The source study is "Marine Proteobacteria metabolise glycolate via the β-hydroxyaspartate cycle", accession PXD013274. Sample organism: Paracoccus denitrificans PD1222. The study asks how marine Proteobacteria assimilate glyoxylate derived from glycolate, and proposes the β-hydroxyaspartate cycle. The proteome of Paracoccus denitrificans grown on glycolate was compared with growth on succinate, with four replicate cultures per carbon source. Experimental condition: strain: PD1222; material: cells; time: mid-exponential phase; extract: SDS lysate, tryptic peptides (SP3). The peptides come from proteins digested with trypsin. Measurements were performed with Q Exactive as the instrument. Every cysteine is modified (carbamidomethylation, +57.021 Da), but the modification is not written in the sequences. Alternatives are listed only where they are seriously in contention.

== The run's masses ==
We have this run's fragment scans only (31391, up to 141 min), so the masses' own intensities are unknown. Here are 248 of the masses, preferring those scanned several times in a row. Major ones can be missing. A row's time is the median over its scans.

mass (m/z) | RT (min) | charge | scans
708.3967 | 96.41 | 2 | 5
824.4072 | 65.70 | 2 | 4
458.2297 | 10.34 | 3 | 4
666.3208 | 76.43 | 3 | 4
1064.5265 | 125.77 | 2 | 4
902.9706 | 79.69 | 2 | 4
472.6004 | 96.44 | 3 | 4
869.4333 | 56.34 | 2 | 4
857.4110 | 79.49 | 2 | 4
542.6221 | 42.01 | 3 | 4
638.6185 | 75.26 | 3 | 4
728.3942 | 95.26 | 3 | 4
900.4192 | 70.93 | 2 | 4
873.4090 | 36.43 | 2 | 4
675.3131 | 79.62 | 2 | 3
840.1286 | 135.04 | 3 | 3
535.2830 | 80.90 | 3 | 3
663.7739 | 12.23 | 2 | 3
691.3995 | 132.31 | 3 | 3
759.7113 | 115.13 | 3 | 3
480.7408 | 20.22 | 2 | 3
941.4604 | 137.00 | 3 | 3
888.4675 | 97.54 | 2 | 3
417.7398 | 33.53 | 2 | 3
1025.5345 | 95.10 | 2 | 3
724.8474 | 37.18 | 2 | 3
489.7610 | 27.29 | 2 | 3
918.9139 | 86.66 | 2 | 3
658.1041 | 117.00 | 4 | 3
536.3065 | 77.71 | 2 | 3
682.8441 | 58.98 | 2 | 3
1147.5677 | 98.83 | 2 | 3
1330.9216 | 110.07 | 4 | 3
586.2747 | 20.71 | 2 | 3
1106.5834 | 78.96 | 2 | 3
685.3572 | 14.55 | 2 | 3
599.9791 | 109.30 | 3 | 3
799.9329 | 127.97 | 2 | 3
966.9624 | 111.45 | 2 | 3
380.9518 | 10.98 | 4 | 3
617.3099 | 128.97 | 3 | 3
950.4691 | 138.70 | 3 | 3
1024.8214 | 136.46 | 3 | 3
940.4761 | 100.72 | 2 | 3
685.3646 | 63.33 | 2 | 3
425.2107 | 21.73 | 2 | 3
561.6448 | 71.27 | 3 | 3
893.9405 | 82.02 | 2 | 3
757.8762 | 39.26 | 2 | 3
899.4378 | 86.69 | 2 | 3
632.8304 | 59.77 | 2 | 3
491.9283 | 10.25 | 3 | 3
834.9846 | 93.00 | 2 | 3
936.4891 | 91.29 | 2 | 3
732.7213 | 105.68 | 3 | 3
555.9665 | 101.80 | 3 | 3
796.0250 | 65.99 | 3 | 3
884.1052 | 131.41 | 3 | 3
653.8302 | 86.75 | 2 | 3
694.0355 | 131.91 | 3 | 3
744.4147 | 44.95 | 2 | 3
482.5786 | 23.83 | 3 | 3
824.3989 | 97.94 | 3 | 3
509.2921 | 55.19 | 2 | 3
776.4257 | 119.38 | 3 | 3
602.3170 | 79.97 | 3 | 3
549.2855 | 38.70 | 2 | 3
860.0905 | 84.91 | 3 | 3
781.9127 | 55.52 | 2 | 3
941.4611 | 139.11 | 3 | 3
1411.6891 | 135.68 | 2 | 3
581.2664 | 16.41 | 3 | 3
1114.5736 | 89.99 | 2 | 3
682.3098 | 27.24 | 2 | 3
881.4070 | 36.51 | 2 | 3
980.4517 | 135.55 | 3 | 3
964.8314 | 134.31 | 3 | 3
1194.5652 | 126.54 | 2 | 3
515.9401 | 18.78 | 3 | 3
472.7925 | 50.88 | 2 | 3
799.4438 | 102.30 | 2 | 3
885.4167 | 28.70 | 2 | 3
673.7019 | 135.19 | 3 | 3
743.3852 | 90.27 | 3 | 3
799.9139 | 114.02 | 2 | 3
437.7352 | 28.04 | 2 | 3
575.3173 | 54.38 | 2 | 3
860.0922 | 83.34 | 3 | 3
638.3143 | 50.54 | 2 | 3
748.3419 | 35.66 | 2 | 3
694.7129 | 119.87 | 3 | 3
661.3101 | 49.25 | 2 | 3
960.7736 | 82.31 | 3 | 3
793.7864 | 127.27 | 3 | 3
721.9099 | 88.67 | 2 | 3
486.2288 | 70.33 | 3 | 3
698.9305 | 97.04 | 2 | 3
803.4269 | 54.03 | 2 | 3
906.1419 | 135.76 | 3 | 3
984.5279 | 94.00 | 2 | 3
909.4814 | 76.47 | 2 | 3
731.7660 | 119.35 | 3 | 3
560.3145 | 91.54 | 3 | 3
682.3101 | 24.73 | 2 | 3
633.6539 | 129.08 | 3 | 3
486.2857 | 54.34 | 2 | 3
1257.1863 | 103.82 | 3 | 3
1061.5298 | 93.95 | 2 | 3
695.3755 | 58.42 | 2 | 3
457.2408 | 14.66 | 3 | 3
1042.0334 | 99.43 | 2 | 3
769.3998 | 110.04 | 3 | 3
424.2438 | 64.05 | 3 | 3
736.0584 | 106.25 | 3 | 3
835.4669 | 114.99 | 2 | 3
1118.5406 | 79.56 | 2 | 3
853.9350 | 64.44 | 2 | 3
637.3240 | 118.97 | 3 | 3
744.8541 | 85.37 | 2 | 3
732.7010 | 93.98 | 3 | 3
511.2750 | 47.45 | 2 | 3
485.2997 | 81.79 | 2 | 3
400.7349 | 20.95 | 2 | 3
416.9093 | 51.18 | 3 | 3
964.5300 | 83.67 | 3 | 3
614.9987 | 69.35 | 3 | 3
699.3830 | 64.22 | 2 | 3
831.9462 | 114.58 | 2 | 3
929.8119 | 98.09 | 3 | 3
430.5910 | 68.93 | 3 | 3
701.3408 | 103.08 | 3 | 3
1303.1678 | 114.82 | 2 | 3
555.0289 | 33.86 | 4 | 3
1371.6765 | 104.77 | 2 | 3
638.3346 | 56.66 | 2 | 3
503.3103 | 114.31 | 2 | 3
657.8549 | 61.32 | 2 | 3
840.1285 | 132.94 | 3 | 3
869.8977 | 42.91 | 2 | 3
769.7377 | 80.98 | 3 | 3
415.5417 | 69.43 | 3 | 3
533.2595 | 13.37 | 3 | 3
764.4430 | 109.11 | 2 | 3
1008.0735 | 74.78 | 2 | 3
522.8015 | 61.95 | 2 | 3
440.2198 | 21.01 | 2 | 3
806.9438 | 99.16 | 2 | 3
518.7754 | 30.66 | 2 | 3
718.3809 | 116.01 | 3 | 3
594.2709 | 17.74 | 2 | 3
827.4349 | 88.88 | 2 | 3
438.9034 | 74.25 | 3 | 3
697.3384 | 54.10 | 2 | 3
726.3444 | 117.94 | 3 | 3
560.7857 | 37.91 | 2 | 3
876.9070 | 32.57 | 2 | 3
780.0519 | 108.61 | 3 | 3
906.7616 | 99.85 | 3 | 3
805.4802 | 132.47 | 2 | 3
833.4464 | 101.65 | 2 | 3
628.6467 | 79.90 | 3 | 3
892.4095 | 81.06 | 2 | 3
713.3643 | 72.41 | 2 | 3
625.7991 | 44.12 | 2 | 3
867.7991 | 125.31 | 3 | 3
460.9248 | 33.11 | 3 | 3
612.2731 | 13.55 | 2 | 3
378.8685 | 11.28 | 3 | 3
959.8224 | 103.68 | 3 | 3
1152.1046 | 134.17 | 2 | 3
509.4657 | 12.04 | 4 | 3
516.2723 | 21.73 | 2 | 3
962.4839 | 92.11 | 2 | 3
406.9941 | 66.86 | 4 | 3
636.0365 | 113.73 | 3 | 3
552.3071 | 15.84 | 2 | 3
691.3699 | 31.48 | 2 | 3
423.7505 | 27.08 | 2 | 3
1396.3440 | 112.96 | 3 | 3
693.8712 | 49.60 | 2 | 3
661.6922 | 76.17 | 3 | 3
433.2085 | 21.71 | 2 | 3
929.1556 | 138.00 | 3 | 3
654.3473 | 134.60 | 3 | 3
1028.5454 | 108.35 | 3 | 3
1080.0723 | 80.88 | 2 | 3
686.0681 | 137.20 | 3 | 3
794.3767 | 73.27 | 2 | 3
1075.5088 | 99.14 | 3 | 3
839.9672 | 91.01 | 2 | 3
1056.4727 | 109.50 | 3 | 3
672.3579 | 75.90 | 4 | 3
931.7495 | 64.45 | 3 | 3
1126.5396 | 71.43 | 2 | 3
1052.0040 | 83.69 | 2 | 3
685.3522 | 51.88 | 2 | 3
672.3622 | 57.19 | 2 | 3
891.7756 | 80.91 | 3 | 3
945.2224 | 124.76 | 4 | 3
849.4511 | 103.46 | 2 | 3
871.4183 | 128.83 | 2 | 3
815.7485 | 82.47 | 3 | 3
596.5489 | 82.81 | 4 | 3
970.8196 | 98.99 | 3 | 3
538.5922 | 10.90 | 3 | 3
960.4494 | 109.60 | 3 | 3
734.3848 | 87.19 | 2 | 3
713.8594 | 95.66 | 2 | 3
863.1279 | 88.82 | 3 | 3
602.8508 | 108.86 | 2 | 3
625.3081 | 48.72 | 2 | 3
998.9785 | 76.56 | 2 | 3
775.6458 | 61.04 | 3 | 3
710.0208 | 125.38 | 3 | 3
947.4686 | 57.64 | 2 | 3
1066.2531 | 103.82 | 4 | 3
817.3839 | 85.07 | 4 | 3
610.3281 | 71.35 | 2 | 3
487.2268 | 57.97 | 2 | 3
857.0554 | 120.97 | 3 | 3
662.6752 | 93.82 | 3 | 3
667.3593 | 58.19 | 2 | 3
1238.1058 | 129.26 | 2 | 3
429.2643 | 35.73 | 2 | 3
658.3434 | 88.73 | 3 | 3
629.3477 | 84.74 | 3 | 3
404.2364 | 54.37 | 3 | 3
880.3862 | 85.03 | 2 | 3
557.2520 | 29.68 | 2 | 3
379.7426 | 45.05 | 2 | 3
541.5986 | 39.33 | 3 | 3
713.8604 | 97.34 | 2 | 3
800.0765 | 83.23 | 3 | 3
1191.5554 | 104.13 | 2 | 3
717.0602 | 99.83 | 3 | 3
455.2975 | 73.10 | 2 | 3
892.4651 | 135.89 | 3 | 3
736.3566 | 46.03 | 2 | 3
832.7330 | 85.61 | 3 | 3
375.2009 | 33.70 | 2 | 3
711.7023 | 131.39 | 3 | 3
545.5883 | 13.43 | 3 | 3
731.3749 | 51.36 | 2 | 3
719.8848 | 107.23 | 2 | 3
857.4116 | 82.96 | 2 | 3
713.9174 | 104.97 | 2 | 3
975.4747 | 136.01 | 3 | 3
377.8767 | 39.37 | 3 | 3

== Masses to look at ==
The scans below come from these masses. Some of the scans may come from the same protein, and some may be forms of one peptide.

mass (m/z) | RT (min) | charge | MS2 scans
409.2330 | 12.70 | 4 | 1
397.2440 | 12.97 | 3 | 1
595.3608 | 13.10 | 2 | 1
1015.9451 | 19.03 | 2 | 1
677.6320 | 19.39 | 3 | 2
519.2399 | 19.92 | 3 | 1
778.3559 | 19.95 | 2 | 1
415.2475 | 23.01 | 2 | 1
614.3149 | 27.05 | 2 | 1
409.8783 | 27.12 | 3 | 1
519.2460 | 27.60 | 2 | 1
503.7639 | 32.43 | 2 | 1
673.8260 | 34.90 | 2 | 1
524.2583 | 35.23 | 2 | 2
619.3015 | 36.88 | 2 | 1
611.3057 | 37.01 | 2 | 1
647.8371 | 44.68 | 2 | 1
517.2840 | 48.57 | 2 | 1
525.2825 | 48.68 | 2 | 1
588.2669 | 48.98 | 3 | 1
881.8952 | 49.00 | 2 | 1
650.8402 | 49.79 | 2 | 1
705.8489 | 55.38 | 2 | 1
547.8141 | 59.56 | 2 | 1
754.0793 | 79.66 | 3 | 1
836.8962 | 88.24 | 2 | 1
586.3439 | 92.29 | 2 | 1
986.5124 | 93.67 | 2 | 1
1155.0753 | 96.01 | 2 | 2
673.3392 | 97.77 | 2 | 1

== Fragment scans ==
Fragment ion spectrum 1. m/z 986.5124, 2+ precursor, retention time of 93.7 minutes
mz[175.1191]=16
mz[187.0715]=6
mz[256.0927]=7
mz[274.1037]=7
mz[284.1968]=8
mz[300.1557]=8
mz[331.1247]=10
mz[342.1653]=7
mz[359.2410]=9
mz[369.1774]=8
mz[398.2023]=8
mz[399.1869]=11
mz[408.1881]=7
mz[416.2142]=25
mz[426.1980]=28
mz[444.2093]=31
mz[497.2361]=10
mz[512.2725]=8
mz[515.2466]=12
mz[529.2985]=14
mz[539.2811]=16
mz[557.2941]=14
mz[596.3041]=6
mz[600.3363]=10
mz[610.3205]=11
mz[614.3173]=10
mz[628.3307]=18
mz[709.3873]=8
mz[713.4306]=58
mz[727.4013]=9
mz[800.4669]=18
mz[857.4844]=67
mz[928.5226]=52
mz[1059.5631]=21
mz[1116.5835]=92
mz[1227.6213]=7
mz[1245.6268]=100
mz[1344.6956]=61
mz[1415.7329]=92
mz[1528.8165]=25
Annotation:
175.12,y1
359.24,y3
713.43,y7
800.47,y8
857.48,y9
928.52,y10
1059.56,y11
1116.58,y12
1245.63,y13
1344.70,y14
1415.73,y15
1528.82,y16
274.10,b3
331.12,b4
444.21,b5
557.29,b6
628.33,b7
727.40,b8
1227.62,y13-H2O
614.32,y13-H2O^2
256.09,b3-H2O
426.20,b5-H2O
539.28,b6-H2O
610.32,b7-H2O
709.39,b8-H2O
416.21,a5
529.30,a6
600.34,a7
187.07,EG internal
284.20,GLI internal
300.16,EGL internal
Peptide matches:
1. GSEGLIAVEGMAGSPGSLALR: almost certain

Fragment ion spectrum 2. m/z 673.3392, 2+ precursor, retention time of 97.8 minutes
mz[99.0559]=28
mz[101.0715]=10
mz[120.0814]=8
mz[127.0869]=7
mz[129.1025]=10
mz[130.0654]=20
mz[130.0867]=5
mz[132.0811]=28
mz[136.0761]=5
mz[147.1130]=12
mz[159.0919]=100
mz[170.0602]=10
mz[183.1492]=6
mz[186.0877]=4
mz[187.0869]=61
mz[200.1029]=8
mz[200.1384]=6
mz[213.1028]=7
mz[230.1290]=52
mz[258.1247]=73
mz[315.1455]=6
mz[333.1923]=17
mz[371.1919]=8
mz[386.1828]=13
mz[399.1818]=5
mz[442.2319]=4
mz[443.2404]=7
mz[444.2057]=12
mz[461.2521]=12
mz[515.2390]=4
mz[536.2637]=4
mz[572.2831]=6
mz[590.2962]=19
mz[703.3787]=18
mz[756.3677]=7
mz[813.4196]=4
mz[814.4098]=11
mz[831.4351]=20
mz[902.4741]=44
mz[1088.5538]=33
Annotation:
147.11,y1
333.19,y2
461.25,y3
590.30,y4
703.38,y5
831.44,y6
902.47,y7
1088.55,y8
258.12,b2
444.21,b3
515.24,b4
129.10,y1-H2O
130.09,y1-NH3
443.24,y3-H2O
572.28,y4-H2O
813.42,y6-H2O
814.41,y6-NH3
536.26,y8-NH3^2
230.13,a2
200.10,AQ internal
315.15,QW internal
371.19,QIE internal
386.18,WAQ internal
442.23,AQIE internal
101.07,imm Q
159.09,imm W
Peptide matches:
1. AWWAQIEQWK: almost certain

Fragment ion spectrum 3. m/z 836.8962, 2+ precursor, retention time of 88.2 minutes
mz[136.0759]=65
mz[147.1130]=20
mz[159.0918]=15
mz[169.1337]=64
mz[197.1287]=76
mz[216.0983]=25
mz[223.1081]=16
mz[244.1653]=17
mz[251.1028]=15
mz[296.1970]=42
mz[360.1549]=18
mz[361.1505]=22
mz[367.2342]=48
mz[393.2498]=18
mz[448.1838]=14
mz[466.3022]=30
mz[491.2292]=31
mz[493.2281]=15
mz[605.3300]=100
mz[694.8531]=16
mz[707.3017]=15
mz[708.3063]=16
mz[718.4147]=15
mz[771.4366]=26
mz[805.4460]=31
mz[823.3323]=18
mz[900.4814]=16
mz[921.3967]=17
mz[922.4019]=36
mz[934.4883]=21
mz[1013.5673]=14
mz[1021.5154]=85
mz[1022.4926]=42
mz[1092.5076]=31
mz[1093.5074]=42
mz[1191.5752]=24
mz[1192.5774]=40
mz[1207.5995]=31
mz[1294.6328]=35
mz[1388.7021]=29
Annotation:
147.11,y1
393.25,y3
605.33,y5
718.41,y6
805.45,y7
934.49,y8
1021.52,y9
1207.60,y10
1294.63,y11
251.10,b2
361.15,b3-H2O
448.18,b4-H2O
223.11,a2
216.10,SQ internal
360.15,PDF internal
136.08,imm Y
159.09,imm W
Peptide matches:
1. YSQSWSESLPDFVK: almost certain

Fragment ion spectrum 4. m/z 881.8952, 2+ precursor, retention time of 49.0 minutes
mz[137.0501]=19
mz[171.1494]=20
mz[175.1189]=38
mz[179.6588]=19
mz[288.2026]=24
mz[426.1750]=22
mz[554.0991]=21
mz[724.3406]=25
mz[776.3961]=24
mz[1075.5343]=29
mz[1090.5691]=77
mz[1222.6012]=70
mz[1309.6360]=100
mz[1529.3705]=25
Annotation:
175.12,y1
288.20,y2
1075.53,y9
1222.60,y10
1309.64,y11
Peptide matches:
1. SDNHSFAEVTEEEIR: highly likely

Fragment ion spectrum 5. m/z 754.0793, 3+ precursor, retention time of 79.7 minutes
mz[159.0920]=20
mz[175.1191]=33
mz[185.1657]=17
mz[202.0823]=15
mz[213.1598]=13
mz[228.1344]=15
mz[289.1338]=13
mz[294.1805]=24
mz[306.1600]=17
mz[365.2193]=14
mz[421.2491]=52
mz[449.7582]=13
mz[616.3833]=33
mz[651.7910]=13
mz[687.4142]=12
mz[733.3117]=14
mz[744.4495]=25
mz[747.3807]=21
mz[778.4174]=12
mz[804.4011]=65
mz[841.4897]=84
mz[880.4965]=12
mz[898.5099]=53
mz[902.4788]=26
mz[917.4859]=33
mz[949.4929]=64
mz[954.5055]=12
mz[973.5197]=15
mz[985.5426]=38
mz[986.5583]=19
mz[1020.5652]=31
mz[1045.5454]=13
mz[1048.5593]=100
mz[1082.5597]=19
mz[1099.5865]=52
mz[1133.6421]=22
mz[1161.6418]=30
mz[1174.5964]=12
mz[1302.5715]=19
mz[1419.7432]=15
Annotation:
175.12,y1
616.38,y5
687.41,y6
841.49,y8
421.25,y8^2
898.51,y9
449.76,y9^2
985.54,y10
1099.59,y11
778.42,b6
949.49,b9
1048.56,b10
1161.64,b11
1419.74,b14
880.50,y9-H2O
1082.56,y11-NH3
1020.57,a10
1133.64,a11
185.17,VI-CO internal
202.08,NS internal
213.16,VI internal
228.13,IN internal
Peptide matches:
1. RPIFYTGGGVINSGPGASQLLR: almost certain

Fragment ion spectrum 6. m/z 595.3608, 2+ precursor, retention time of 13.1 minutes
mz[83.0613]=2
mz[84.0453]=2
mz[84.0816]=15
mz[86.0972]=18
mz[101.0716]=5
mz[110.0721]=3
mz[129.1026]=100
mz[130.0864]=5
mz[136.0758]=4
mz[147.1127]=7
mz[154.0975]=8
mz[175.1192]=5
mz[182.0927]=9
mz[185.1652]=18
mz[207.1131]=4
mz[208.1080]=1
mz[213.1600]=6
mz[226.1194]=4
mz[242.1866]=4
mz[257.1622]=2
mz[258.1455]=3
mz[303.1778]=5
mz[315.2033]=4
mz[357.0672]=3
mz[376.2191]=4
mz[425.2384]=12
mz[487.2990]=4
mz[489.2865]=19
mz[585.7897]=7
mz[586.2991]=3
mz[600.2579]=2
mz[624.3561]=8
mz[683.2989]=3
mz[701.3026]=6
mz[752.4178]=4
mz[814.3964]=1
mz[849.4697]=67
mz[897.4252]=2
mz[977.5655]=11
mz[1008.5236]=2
Annotation:
175.12,y1
303.18,y2
487.30,y4
624.36,y5
752.42,y6
849.47,y7
425.24,y7^2
977.57,y8
489.29,y8^2
213.16,b2
185.17,a2
226.12,PQ internal
242.19,IK internal
84.05,imm Q-NH3
84.08,imm K-NH3
86.10,imm L/I
101.07,imm Q
110.07,imm H
Peptide matches:
1. VIKPQHALQR: almost certain

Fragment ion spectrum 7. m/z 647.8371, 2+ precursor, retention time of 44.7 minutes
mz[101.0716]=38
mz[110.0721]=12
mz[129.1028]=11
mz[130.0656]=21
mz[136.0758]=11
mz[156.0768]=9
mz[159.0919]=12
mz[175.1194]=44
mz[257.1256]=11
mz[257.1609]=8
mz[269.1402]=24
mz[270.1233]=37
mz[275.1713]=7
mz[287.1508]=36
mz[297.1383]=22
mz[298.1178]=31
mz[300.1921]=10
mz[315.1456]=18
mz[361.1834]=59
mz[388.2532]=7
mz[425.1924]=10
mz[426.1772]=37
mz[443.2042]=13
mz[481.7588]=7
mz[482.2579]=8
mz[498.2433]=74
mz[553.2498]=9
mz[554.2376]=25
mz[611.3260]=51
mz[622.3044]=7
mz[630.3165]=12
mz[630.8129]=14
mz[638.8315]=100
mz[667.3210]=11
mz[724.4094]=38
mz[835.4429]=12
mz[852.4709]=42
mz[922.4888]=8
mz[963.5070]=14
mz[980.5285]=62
Annotation:
175.12,y1
361.18,y3
498.24,y4
611.33,y5
724.41,y6
852.47,y7
980.53,y8
315.15,b2
443.20,b3
835.44,y7-NH3
963.51,y8-NH3
481.76,y8-H2O^2
482.26,y8-NH3^2
297.14,b2-H2O
298.12,b2-NH3
425.19,b3-H2O
426.18,b3-NH3
553.25,b4-H2O
554.24,b4-NH3
667.32,b5-NH3
101.07,a1
287.15,a2
638.83,precursor-H2O^2
257.13,QQ internal
110.07,imm H
159.09,imm W
Peptide matches:
1. QWQQLLHGER: almost certain

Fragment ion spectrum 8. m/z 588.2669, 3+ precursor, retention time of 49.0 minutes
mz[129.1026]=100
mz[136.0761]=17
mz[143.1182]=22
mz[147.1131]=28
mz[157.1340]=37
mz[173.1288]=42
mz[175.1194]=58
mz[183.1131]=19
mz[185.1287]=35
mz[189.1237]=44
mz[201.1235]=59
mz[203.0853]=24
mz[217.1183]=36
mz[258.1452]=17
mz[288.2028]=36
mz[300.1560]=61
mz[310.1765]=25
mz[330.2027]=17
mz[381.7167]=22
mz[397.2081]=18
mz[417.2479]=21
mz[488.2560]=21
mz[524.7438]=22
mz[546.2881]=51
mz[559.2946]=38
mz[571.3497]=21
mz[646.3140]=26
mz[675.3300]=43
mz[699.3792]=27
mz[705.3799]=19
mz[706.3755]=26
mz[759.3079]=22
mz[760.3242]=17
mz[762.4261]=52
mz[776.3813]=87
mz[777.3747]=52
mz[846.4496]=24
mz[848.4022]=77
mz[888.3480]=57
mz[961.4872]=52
Annotation:
175.12,y1
288.20,y2
417.25,y3
546.29,y4
675.33,y5
776.38,y6
759.31,b7
888.35,b8
646.31,y11-H2O^2
300.16,AEV internal
Peptide matches:
1. SDNHSFAEVTEEEIR: almost certain

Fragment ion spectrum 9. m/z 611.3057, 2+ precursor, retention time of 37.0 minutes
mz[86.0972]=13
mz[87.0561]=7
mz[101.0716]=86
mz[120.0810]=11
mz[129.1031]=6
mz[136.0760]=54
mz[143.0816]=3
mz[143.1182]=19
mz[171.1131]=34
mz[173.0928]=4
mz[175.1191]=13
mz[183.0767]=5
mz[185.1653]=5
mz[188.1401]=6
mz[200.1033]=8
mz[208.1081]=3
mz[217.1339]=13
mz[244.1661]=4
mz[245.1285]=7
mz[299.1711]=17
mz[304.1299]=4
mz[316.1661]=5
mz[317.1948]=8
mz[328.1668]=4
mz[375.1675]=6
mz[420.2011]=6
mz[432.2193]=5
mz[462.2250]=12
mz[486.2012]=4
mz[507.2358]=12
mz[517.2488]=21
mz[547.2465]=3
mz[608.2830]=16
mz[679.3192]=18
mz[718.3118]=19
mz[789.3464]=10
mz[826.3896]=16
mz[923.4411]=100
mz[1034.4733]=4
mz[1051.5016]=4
Annotation:
175.12,y1
420.20,y4
507.24,y5
608.28,y6
679.32,y7
826.39,y8
923.44,y9
462.23,y9^2
1051.50,y10
171.11,b2
299.17,b3
1034.47,y10-NH3
517.25,y10-H2O^2
143.12,a2
173.09,AT internal
200.10,AQ internal
217.13,PF-CO internal
245.13,PF internal
316.17,PFA internal
101.07,imm Q
120.08,imm F
Peptide matches:
1. VAQPFATSGGMR: almost certain

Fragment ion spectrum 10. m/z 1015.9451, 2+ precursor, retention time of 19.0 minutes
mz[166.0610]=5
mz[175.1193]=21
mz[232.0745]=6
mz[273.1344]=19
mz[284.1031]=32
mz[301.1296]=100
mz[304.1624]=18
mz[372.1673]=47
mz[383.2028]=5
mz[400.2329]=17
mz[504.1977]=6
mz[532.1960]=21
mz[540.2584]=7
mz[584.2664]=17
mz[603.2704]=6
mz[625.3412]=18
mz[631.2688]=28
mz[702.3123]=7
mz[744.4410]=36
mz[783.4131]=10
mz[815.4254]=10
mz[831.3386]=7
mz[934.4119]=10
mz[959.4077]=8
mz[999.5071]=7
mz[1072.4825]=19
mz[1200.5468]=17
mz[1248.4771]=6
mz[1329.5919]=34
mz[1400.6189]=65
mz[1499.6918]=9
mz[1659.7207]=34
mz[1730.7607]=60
Annotation:
175.12,y1
400.23,y3
625.34,y6
783.41,y8
1072.48,y10
1200.55,y11
1329.59,y12
1400.62,y13
1499.69,y14
1659.72,y15
1730.76,y16
934.41,y17^2
301.13,b2
372.17,b3
532.20,b4
631.27,b5
702.31,b6
831.34,b7
959.41,b8
1248.48,b10
383.20,y3-NH3
273.13,a2
603.27,a5
232.07,AC internal
Peptide matches:
1. YHACVAEQCEGTGPAPQR: almost certain

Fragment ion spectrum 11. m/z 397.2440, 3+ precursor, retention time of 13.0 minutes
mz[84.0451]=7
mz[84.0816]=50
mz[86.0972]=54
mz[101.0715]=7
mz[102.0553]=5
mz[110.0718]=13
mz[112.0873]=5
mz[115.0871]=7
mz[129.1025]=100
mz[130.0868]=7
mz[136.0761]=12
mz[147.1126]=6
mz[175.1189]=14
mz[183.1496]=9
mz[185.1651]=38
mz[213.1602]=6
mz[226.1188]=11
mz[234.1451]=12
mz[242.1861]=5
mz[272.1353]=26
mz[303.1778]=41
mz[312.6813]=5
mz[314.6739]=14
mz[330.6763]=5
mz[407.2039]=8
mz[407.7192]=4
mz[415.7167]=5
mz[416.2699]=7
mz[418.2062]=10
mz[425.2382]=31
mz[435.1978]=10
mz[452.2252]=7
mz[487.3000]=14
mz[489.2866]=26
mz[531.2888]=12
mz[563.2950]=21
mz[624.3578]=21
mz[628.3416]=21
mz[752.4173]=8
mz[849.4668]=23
The same neutral mass as scan 6, at another charge and at about the same time. The peaks in common include scan 6's y1, y2, y4, y5, y6, y7, y7^2 and y8^2.
Annotation:
175.12,y1
303.18,y2
487.30,y4
624.36,y5
312.68,y5^2
752.42,y6
849.47,y7
425.24,y7^2
489.29,y8^2
213.16,b2
185.17,a2
226.12,PQ internal
242.19,IK internal
84.05,imm Q-NH3
84.08,imm K-NH3
86.10,imm L/I
101.07,imm Q
110.07,imm H
112.09,imm R-NH3
Peptide matches:
1. VIKPQHALQR: almost certain
Likely also present: RDYKPLDQR, 3+, precursor 397.55. Ions: b2 272.14, y3 418.21, b3 435.20, y4 531.29, b4 563.30, y5 628.34

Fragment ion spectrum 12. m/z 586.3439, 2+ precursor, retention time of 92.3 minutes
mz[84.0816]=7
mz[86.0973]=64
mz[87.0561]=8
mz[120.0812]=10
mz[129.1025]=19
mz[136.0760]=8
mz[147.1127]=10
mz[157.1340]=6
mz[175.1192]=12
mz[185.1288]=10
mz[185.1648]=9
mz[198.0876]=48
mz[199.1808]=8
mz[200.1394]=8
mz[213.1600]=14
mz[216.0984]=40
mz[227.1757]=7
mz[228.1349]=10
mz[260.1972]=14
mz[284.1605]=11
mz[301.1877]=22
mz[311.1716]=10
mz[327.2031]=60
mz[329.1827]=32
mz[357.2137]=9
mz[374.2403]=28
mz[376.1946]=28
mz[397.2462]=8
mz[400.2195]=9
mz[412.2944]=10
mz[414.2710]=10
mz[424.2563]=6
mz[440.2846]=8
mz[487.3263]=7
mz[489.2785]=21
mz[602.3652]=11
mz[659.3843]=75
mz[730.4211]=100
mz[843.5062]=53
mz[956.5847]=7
Annotation:
175.12,y1
376.19,y4
489.28,y5
602.37,y6
659.38,y7
730.42,y8
843.51,y9
956.58,y10
216.10,b3
329.18,b4
198.09,b3-H2O
311.17,b4-H2O
424.26,b5-H2O
301.19,a4
157.13,AL-CO internal
185.13,AL internal
199.18,LL-CO internal
227.18,LL internal
228.13,LGG internal
86.10,imm L/I
Peptide matches:
1. GSALLAGLLGGSR: almost certain

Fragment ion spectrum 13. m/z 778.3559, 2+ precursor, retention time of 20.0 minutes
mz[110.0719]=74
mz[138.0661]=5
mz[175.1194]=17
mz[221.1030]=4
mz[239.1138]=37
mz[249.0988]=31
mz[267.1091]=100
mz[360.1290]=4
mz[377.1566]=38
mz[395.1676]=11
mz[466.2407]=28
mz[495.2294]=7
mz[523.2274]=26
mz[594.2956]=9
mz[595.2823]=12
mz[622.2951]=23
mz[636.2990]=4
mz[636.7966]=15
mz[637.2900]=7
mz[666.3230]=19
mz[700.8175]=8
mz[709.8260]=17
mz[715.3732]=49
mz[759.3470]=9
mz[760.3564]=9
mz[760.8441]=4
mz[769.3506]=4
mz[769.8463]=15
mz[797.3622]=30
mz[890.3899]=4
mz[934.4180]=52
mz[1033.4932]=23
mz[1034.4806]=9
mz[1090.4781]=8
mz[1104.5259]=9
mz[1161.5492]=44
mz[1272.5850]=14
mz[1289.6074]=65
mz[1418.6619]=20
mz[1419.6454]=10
Annotation:
175.12,y1
466.24,y4
595.28,y5
666.32,y6
797.36,y7
934.42,y8
1033.49,y9
1104.53,y10
1161.55,y11
1289.61,y12
1418.66,y13
709.83,y13^2
267.11,b2
395.17,b3
523.23,b5
622.30,b6
759.35,b7
890.39,b8
1090.48,b10
1272.59,y12-NH3
636.30,y12-H2O^2
636.80,y12-NH3^2
700.82,y13-H2O^2
249.10,b2-H2O
377.16,b3-H2O
239.11,a2
495.23,a5
594.30,a6
769.35,precursor-H2O^2
769.85,precursor-NH3^2
110.07,imm H
Peptide matches:
1. HEQGAVHMAEGYAR: almost certain

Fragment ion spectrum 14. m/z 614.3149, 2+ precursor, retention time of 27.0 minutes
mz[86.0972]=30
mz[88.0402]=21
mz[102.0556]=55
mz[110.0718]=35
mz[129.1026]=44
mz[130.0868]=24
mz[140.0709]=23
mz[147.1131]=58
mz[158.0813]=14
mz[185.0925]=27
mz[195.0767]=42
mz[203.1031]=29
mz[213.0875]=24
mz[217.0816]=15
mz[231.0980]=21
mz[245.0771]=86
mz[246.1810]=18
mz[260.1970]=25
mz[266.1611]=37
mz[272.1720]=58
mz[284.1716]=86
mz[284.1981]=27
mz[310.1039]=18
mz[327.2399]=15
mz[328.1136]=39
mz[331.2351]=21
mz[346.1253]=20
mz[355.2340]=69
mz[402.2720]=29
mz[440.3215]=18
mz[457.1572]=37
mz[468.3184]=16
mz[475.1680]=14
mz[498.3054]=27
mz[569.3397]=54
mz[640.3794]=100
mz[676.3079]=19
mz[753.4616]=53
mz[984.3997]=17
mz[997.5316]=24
Annotation:
147.11,y1
284.17,y2
498.31,y4
569.34,y5
640.38,y6
753.46,y7
997.53,y9
231.10,b2
346.13,b3
475.17,b4
129.10,y1-H2O
130.09,y1-NH3
266.16,y2-H2O
213.09,b2-H2O
328.11,b3-H2O
457.16,b4-H2O
102.06,a1
203.10,a2
217.08,TD internal
245.08,DE internal
86.10,imm L/I
88.04,imm D
110.07,imm H
Peptide matches:
1. ETDELAATIHK: almost certain

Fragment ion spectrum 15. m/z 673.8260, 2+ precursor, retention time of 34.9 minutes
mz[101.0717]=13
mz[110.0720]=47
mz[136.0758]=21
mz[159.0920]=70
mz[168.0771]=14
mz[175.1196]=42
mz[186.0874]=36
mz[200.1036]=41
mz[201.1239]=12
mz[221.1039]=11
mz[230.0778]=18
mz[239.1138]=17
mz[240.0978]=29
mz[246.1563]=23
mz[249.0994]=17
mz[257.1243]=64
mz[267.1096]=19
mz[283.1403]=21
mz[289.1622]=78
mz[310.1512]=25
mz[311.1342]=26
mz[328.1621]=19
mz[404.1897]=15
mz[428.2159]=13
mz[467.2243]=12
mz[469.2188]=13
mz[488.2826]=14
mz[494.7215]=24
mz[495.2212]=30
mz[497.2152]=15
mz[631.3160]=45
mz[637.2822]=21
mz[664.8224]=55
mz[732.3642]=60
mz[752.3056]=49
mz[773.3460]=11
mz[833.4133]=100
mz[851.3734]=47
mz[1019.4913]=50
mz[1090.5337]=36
Annotation:
175.12,y1
289.16,y3
404.19,y4
631.32,y7
732.36,y8
833.41,y9
1019.49,y10
1090.53,y11
186.09,b2
257.12,b3
328.16,b4
168.08,b2-H2O
239.11,b3-H2O
240.10,b3-NH3
310.15,b4-H2O
311.13,b4-NH3
497.22,b5-NH3
101.07,a1
664.82,precursor-H2O^2
200.10,GAA internal
230.08,DGG internal
159.09,imm W
Peptide matches:
1. QGAAWTTGAVDGGR: almost certain
Likely also present: LDEHVDMMAER, 2+, precursor 673.30. Ions: b4 495.22, y5 637.28, y6 752.31, y7 851.37

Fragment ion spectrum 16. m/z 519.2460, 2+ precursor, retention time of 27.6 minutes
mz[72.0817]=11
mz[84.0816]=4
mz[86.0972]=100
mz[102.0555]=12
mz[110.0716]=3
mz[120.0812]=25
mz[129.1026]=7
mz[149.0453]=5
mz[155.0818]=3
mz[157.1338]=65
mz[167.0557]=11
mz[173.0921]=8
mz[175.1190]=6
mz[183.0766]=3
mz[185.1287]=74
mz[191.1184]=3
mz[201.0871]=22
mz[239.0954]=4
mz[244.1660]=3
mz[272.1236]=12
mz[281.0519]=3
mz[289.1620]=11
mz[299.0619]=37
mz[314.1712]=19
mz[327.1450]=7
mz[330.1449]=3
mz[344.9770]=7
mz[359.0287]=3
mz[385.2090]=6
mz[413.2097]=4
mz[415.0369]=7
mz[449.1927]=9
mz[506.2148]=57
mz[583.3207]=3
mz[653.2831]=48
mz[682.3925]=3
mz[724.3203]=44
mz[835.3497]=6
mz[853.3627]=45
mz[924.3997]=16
Annotation:
175.12,y1
289.16,y3
449.19,y4
506.21,y5
653.28,y6
327.15,y6^2
724.32,y7
853.36,y8
924.40,y9
185.13,b2
314.17,b3
385.21,b4
835.35,y8-H2O
157.13,a2
173.09,AE-CO internal
183.08,AE-H2O internal
201.09,AE internal
272.12,AEA internal
86.10,imm L/I
102.06,imm E
120.08,imm F
Peptide matches:
1. LAEAFGCGGR: almost certain

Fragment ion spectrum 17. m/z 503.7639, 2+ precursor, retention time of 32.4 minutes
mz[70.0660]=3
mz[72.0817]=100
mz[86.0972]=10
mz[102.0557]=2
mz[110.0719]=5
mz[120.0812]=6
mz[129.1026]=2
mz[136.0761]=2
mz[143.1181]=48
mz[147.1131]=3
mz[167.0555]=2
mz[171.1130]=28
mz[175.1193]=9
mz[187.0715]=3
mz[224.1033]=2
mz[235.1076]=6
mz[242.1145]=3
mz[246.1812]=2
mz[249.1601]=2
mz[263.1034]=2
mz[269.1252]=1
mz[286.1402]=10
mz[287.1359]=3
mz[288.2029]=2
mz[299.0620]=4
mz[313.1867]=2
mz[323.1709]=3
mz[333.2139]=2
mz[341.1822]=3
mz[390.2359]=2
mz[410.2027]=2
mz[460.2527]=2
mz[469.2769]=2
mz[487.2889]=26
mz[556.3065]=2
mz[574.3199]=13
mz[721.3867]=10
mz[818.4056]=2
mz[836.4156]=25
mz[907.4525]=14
Annotation:
147.11,y1
246.18,y2
333.21,y3
390.24,y4
487.29,y5
574.32,y6
721.39,y7
836.42,y8
907.45,y9
171.11,b2
286.14,b3
129.10,y1-H2O
469.28,y5-H2O
556.31,y6-H2O
818.41,y8-H2O
410.20,y8-NH3^2
143.12,a2
187.07,AD internal
224.10,SPG-H2O internal
235.11,FS internal
242.11,SPG internal
263.10,DF internal
341.18,PGSV internal
70.07,imm P
72.08,imm V
120.08,imm F
Peptide matches:
1. VADFSPGSVK: almost certain

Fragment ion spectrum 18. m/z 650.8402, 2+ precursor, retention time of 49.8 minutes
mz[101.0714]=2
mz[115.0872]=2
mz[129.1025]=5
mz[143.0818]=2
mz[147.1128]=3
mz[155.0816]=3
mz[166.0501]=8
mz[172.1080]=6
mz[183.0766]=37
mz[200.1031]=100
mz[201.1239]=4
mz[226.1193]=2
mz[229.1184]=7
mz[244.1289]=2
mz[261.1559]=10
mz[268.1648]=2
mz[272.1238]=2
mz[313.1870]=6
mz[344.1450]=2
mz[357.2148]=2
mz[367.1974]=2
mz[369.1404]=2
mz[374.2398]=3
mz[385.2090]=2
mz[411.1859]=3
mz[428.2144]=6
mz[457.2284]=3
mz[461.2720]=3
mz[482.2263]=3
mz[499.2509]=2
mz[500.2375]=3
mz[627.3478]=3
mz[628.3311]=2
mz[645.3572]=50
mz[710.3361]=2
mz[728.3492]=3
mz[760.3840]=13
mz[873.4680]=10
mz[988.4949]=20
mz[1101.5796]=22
Annotation:
147.11,y1
261.16,y2
374.24,y3
461.27,y4
645.36,y6
760.38,y7
873.47,y8
988.49,y9
1101.58,y10
200.10,b2
313.19,b3
428.21,b4
129.10,y1-H2O
244.13,y2-NH3
357.21,y3-NH3
627.35,y6-H2O
628.33,y6-NH3
183.08,b2-NH3
411.19,b4-NH3
172.11,a2
201.12,SI internal
229.12,ID internal
272.12,PSS internal
344.15,DID internal
385.21,PSSI internal
457.23,IDID internal
499.25,PSSIN internal
101.07,imm Q
Peptide matches:
1. AQIDIDPSSINK: almost certain

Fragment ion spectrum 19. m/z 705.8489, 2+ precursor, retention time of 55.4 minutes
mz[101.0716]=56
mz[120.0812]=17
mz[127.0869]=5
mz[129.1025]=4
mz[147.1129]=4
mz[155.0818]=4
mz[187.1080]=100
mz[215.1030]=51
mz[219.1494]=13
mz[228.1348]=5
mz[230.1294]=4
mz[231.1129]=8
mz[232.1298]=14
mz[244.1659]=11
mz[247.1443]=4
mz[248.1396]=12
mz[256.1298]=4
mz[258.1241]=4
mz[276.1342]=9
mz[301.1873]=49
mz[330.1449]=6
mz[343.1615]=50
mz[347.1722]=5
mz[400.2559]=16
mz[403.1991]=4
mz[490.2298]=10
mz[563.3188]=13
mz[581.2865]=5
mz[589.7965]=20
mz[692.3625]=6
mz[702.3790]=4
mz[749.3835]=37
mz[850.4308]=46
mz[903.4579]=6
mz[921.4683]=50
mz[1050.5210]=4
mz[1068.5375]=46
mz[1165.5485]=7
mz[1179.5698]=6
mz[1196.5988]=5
Annotation:
147.11,y1
244.17,y2
301.19,y3
400.26,y4
563.32,y5
692.36,y6
749.38,y7
850.43,y8
921.47,y9
1068.54,y10
1196.60,y11
215.10,b2
343.16,b3
490.23,b4
129.10,y1-H2O
903.46,y9-H2O
1050.52,y10-H2O
1179.57,y11-NH3
589.80,y11-H2O^2
187.11,a2
127.09,GP-CO internal
155.08,GP internal
228.13,VQ internal
248.14,QF-CO internal
276.13,QF internal
347.17,QFA internal
101.07,imm Q
120.08,imm F
Peptide matches:
1. DVQFATGEYVGPK: almost certain

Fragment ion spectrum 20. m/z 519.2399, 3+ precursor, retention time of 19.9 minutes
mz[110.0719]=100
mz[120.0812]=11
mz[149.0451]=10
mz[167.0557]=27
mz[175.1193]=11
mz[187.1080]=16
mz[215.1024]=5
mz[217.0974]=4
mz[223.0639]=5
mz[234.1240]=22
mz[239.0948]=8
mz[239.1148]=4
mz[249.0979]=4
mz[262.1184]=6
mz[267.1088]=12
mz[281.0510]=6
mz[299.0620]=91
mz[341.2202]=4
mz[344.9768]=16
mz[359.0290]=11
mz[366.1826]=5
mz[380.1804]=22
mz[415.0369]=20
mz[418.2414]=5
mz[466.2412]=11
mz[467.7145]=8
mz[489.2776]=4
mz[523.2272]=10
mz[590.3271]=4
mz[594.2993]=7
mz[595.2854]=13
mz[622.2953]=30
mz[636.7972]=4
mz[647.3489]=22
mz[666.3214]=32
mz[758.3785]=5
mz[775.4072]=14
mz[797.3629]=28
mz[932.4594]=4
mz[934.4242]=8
The same neutral mass as scan 13, in a different charge state and at about the same time. Recurring here: that scan's b5, b6, y1, y4, y5, y6, y7 and y8.
Annotation:
175.12,y1
466.24,y4
595.29,y5
666.32,y6
797.36,y7
934.42,y8
467.71,y8^2
267.11,b2
523.23,b5
262.12,b5^2
622.30,b6
380.18,b7^2
636.80,y12-NH3^2
249.10,b2-H2O
239.11,a2
594.30,a6
110.07,imm H
Peptide matches:
1. HEQGAVHMAEGYAR: almost certain
Likely also present: NFQGTASVGR, 2+, precursor 518.76. Ions: y4 418.24, y5 489.28, y6 590.33, y7 647.35, y8 775.41

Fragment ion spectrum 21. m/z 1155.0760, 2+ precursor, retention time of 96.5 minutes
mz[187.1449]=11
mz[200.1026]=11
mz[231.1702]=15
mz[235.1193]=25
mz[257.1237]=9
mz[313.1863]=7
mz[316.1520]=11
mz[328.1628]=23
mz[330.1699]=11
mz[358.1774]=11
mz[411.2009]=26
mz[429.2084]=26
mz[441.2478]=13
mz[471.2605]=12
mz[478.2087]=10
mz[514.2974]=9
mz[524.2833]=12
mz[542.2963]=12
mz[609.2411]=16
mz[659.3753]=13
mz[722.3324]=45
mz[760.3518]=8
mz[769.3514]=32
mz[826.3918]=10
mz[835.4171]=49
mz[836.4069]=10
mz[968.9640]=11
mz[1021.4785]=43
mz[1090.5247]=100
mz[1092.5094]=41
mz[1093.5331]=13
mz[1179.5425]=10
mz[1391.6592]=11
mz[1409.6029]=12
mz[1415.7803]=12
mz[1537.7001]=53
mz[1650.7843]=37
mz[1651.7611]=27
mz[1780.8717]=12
Annotation:
231.17,y2
659.38,y8
235.12,b2
478.21,b4
609.24,b5
722.33,b6
835.42,b7
1021.48,b9
1092.51,b10
1179.54,b11
1537.70,b15
769.35,b15^2
1650.78,b16
968.96,b20^2
760.35,b15-H2O^2
200.10,AGA internal
257.12,GAGA internal
313.19,GAAL internal
Peptide matches:
1. PHNEMLLGEASTEGAITGAGAALV: almost certain

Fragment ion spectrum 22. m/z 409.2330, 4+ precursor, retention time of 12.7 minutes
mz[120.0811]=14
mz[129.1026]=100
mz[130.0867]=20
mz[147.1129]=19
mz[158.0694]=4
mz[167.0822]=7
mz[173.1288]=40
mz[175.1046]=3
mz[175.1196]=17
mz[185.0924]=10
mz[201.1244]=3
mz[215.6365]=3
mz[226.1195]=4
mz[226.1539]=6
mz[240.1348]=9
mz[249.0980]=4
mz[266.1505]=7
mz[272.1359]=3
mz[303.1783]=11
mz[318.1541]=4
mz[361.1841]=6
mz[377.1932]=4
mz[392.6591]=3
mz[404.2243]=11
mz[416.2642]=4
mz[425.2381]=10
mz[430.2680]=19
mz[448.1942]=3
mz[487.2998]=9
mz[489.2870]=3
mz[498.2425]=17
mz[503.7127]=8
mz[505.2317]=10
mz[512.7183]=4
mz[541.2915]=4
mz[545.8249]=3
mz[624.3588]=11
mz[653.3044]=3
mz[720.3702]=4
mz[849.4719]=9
Against scan 11, the neutral mass is about 444.19 Da heavier. Recurring here: that scan's y1, y2, y4, y5, y7, y7^2 and y8^2.
Annotation:
175.12,y1
303.18,y2
416.26,y3
487.30,y4
624.36,y5
849.47,y7
425.24,y7^2
489.29,y8^2
545.82,y9^2
Peptide matches:
1. NSDKVIKPQHALQR: almost certain

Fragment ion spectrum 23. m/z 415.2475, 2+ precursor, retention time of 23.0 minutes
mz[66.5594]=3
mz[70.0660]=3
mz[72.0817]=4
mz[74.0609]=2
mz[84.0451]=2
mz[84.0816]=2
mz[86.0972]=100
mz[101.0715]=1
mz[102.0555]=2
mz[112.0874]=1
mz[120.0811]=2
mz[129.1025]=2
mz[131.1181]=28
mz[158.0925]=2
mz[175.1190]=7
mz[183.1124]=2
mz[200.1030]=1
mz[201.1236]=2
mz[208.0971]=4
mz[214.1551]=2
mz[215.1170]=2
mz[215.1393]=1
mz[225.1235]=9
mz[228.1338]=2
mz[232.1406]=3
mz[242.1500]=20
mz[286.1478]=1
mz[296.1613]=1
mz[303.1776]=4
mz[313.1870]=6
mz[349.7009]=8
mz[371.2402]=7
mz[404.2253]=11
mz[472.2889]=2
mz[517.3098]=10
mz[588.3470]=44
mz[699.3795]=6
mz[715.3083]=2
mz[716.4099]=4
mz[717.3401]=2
Annotation:
175.12,y1
232.14,y2
303.18,y3
404.23,y4
517.31,y5
588.35,y6
716.41,y7
242.15,b2
313.19,b3
158.09,y1-NH3
215.12,y2-NH3
286.15,y3-NH3
699.38,y7-NH3
349.70,y7-H2O^2
225.12,b2-NH3
296.16,b3-NH3
214.16,a2
200.10,QA internal
215.14,LT internal
74.06,imm T
84.05,imm Q-NH3
86.10,imm L/I
101.07,imm Q
112.09,imm R-NH3
Peptide matches:
1. LQALTAGR: almost certain

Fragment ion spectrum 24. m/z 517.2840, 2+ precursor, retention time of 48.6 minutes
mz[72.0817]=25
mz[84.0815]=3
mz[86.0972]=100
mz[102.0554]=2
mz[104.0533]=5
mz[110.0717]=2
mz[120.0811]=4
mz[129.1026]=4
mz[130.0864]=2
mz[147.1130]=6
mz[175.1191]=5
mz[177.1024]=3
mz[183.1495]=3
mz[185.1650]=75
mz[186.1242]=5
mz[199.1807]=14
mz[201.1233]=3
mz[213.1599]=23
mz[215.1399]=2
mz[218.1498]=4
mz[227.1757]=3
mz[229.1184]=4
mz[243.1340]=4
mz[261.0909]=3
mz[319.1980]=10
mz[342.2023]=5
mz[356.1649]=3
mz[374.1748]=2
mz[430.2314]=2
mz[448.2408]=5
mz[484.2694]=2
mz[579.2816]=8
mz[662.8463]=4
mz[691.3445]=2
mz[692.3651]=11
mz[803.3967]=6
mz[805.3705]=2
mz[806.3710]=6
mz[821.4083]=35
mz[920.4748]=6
Annotation:
147.11,y1
218.15,y2
319.20,y3
448.24,y4
579.28,y5
692.37,y6
821.41,y7
920.47,y8
213.16,b2
342.20,b3
129.10,y1-H2O
130.09,y1-NH3
201.12,y2-NH3
430.23,y4-H2O
803.40,y7-H2O
185.17,a2
215.14,EL-CO internal
229.12,VE internal
243.13,EL internal
261.09,ME internal
356.16,ELM-H2O internal
374.17,ELM internal
72.08,imm V
84.08,imm K-NH3
86.10,imm L/I
102.06,imm E
104.05,imm M
Peptide matches:
1. LVELMETAK: almost certain

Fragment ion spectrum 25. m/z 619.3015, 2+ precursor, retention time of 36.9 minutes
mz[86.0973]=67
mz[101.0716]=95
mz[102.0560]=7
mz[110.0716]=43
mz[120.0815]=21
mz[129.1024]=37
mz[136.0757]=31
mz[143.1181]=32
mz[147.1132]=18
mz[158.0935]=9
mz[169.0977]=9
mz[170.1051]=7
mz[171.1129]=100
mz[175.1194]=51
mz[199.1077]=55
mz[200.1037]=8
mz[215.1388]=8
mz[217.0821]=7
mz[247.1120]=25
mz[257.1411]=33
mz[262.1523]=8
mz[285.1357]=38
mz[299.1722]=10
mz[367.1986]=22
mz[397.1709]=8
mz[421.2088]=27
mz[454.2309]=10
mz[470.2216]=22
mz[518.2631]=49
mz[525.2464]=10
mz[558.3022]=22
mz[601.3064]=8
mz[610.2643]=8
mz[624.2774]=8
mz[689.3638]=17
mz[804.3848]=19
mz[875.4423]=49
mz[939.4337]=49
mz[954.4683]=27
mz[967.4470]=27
Relative to scan 9, the neutral mass is about 15.99 Da heavier. Shared peaks include that scan's b2, b3 and y1. Shifted by that mass, divided by the ion's charge: that scan's y6 to 624.28, y9 to 939.43, y9^2 to 470.22.
Annotation:
175.12,y1
624.28,y6
939.43,y9
470.22,y9^2
171.11,b2
299.17,b3
158.09,y1-NH3
875.44,y9-CH4SO
525.25,y10-H2O^2
143.12,a2
101.07,imm Q
120.08,imm F
Peptide matches:
1. VAQPFATSGGM(+15.99)R: highly likely

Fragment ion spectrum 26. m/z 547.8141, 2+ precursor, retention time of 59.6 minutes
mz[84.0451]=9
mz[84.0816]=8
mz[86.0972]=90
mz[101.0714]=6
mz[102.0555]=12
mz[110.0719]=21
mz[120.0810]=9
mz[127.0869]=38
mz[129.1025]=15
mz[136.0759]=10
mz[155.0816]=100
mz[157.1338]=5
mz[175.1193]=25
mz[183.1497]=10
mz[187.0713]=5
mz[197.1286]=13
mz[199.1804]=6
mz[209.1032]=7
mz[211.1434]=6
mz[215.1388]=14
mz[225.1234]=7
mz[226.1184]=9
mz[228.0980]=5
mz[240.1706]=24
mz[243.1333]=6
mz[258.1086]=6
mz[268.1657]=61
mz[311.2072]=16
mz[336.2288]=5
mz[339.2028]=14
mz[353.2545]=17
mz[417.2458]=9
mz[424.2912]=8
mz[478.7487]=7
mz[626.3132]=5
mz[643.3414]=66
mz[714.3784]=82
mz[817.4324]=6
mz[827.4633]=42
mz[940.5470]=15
Annotation:
175.12,y1
417.25,y3
643.34,y5
714.38,y6
827.46,y7
940.55,y8
155.08,b2
268.17,b3
626.31,y5-NH3
127.09,a2
240.17,a3
183.15,PL-CO internal
211.14,PL internal
215.14,EL-CO internal
225.12,EL-H2O internal
243.13,EL internal
84.05,imm E-H2O
86.10,imm L/I
102.06,imm E
Peptide matches:
1. GPLIAPELER: almost certain

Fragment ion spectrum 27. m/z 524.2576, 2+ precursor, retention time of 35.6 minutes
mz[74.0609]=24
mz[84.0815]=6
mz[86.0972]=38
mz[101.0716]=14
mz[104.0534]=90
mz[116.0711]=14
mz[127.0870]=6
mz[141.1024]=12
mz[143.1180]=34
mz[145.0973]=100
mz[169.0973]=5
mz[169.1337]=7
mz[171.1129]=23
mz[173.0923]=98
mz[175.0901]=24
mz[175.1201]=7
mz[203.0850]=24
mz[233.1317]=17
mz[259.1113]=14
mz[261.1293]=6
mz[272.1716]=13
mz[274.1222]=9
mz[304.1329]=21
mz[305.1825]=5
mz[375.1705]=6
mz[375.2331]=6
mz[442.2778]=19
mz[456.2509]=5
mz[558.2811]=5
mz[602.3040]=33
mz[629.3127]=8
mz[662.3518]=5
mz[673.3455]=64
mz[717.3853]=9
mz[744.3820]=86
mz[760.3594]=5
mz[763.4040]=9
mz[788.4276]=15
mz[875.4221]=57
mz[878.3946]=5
Annotation:
116.07,y1
272.17,y2
442.28,y4
602.30,y5
673.35,y6
744.38,y7
875.42,y8
173.09,b2
304.13,b3
375.17,b4
74.06,a1
145.10,a2
143.12,GL-CO internal
171.11,GL internal
175.09,AM-CO internal
203.09,AM internal
274.12,AMA internal
86.10,imm L/I
104.05,imm M
Peptide matches:
1. TAMAACGLRP: almost certain

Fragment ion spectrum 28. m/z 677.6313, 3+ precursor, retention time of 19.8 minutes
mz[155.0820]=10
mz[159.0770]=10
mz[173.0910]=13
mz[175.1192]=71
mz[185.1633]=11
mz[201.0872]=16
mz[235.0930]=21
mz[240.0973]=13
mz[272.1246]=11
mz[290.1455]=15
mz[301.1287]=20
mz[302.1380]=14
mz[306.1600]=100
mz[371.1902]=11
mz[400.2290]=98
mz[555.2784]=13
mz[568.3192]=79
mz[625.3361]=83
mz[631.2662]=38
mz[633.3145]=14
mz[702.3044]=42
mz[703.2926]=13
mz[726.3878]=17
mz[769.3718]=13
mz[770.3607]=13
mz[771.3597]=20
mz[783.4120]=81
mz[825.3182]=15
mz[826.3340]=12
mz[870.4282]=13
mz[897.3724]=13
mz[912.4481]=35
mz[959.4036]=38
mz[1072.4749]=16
Same neutral mass as scan 10, in a different charge state. Recurring here: scan 10's b5, b6, b8, y1, y3, y6, y8 and y10.
Annotation:
175.12,y1
400.23,y3
568.32,y5
625.34,y6
726.39,y7
783.41,y8
912.45,y9
1072.47,y10
301.13,b2
631.27,b5
702.30,b6
959.40,b8
155.08,GP internal
159.08,GT internal
173.09,AE-CO internal
201.09,AE internal
Peptide matches:
1. YHACVAEQCEGTGPAPQR: almost certain

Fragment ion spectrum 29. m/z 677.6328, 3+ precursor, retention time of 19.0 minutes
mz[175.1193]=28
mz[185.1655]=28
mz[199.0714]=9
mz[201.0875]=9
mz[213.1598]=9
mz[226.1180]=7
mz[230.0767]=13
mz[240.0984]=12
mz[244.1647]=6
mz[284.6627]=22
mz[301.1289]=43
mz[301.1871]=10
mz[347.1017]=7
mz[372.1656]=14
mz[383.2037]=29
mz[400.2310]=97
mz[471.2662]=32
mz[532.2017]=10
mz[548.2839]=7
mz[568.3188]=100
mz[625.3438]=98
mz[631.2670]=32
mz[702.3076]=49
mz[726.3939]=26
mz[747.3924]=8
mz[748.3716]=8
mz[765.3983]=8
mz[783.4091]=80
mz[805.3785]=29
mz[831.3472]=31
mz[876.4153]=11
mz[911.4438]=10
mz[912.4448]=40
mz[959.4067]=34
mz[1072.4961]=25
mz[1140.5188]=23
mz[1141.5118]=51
The same neutral mass as scan 10, in a different charge state and at about the same time. Shared peaks include scan 10's b6, b7, b8, y1, y3, y6, y8 and y10.
Annotation:
175.12,y1
400.23,y3
471.27,y4
568.32,y5
284.66,y5^2
625.34,y6
726.39,y7
783.41,y8
912.44,y9
1072.50,y10
301.13,b2
372.17,b3
532.20,b4
631.27,b5
702.31,b6
831.35,b7
959.41,b8
383.20,y3-NH3
765.40,y8-H2O
201.09,AE internal
226.12,PQ internal
347.10,CEG internal
Peptide matches:
1. YHACVAEQCEGTGPAPQR: almost certain

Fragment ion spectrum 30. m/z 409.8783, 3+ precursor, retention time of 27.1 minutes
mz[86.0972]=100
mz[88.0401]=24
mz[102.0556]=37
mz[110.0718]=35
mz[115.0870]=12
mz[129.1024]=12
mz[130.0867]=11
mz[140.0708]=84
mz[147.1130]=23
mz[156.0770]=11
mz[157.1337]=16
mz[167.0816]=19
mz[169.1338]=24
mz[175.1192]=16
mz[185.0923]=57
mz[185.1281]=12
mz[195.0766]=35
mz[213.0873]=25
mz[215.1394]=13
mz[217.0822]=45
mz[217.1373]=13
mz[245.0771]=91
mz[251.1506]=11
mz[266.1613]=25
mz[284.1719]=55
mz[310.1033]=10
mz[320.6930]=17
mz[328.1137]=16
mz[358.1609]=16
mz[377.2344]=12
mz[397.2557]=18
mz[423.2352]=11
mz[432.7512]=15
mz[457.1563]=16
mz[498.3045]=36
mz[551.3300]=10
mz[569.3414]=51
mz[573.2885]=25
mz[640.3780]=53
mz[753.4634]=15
The same neutral mass as scan 14, in a different charge state and at about the same time. Shared peaks include that scan's y1, y2, y4, y5, y6 and y7.
Annotation:
147.11,y1
284.17,y2
397.26,y3
498.30,y4
569.34,y5
640.38,y6
320.69,y6^2
753.46,y7
377.23,y7^2
129.10,y1-H2O
130.09,y1-NH3
266.16,y2-H2O
551.33,y5-H2O
432.75,y8-H2O^2
213.09,b2-H2O
328.11,b3-H2O
457.16,b4-H2O
102.06,a1
157.13,LA-CO internal
185.13,LA internal
215.14,TI internal
217.08,TD internal
245.08,DE internal
251.15,IH internal
358.16,DEL internal
423.24,ATIH internal
86.10,imm L/I
88.04,imm D
110.07,imm H
Peptide matches:
1. ETDELAATIHK: almost certain

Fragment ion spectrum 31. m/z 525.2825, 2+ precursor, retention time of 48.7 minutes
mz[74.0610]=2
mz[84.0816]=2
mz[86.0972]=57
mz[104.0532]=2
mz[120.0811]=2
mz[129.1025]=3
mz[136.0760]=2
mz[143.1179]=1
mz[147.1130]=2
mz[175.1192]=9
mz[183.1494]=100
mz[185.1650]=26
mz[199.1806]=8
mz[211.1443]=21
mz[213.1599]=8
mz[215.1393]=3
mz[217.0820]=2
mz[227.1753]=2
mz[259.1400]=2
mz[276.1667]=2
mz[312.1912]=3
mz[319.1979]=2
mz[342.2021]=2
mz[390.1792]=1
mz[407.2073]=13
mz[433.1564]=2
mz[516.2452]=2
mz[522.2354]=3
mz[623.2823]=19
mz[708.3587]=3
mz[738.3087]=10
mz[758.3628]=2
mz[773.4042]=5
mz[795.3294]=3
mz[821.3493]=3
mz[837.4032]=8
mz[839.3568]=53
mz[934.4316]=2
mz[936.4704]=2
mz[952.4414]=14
Relative to scan 24, the neutral mass is about 16.00 Da heavier. Recurring here: that scan's b2, b3, y1 and y3. Moved by the same mass: that scan's y6 to 708.36, y7 to 837.40, y8 to 936.47.
Annotation:
147.11,y1
319.20,y3
708.36,y6
837.40,y7
936.47,y8
213.16,b2
342.20,b3
129.10,y1-H2O
773.40,y7-CH4SO
185.17,a2
74.06,imm T
84.08,imm K-NH3
86.10,imm L/I
104.05,imm M
Peptide matches:
1. LVELM(+15.99)ETAK: almost certain

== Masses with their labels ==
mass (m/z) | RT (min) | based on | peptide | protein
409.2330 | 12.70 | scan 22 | NSDKVIKPQHALQR | Acetolactate synthase (A1B417)
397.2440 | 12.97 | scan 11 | VIKPQHALQR | Acetolactate synthase (A1B417)
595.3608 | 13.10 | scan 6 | VIKPQHALQR | Acetolactate synthase (A1B417)
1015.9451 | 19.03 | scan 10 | YHACVAEQCEGTGPAPQR | Uncharacterized protein (A1B452)
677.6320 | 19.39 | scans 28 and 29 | YHACVAEQCEGTGPAPQR | Uncharacterized protein (A1B452)
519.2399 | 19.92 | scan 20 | HEQGAVHMAEGYAR | Acetolactate synthase (A1B417)
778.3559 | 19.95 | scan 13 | HEQGAVHMAEGYAR | Acetolactate synthase (A1B417)
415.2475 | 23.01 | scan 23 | LQALTAGR | Acetolactate synthase (A1B417)
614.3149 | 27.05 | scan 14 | ETDELAATIHK | Acetolactate synthase (A1B417)
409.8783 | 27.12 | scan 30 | ETDELAATIHK | Acetolactate synthase (A1B417)
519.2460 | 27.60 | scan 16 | LAEAFGCGGR | Acetolactate synthase (A1B417)
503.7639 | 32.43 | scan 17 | VADFSPGSVK | Acetolactate synthase (A1B417)
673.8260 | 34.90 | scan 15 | QGAAWTTGAVDGGR | Uncharacterized protein (A1B452)
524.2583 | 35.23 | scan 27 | TAMAACGLRP | Uncharacterized protein (A1B452)
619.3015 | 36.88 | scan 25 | VAQPFATSGGM(+15.99)R | Uncharacterized protein (A1B452)
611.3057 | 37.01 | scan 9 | VAQPFATSGGMR | Uncharacterized protein (A1B452)
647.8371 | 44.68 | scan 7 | QWQQLLHGER | Acetolactate synthase (A1B417)
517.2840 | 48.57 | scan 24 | LVELMETAK | Acetolactate synthase (A1B417)
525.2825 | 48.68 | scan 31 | LVELM(+15.99)ETAK | Acetolactate synthase (A1B417)
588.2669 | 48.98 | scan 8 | SDNHSFAEVTEEEIR | Asp/Glu racemase (A1BAY7)
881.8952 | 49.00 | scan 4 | SDNHSFAEVTEEEIR | Asp/Glu racemase (A1BAY7)
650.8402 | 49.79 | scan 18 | AQIDIDPSSINK | Acetolactate synthase (A1B417)
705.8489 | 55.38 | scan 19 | DVQFATGEYVGPK | Acetolactate synthase (A1B417)
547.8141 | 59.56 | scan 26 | GPLIAPELER | Asp/Glu racemase (A1BAY7)
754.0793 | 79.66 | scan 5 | RPIFYTGGGVINSGPGASQLLR | Acetolactate synthase (A1B417)
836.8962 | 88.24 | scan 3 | YSQSWSESLPDFVK | Acetolactate synthase (A1B417)
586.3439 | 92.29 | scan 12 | GSALLAGLLGGSR | Uncharacterized protein (A1B452)
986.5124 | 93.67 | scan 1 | GSEGLIAVEGMAGSPGSLALR | Uncharacterized protein (A1B452)
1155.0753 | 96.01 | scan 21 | PHNEMLLGEASTEGAITGAGAALV | Acetolactate synthase (A1B417)
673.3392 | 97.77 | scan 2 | AWWAQIEQWK | Acetolactate synthase (A1B417)

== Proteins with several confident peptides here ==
- Scans 1, 9, 10, 12, 15, 25, 27, 28 and 29: 6 peptides of Uncharacterized protein (Pden_2204, A1B452). These scans cover residues 51-68, 77-90, 110-130, 136-147, 154-166 and 189-198 of its 198 residues.
- Scans 2, 3, 5, 6, 7, 11, 13, 14, 16, 17, 18, 19, 20, 21, 22, 23, 24, 30 and 31: 15 peptides of Acetolactate synthase (Pden_2169, A1B417). These scans cover residues 42-55, 126-136, 156-168, 189-219, 283-304, 341-350, 359-380, 476-509 and 552-575 of its 575 residues.
- Scans 4, 8 and 26: 2 peptides of Asp/Glu racemase (Pden_4618, A1BAY7). These scans cover residues 160-174 and 197-206 of its 255 residues.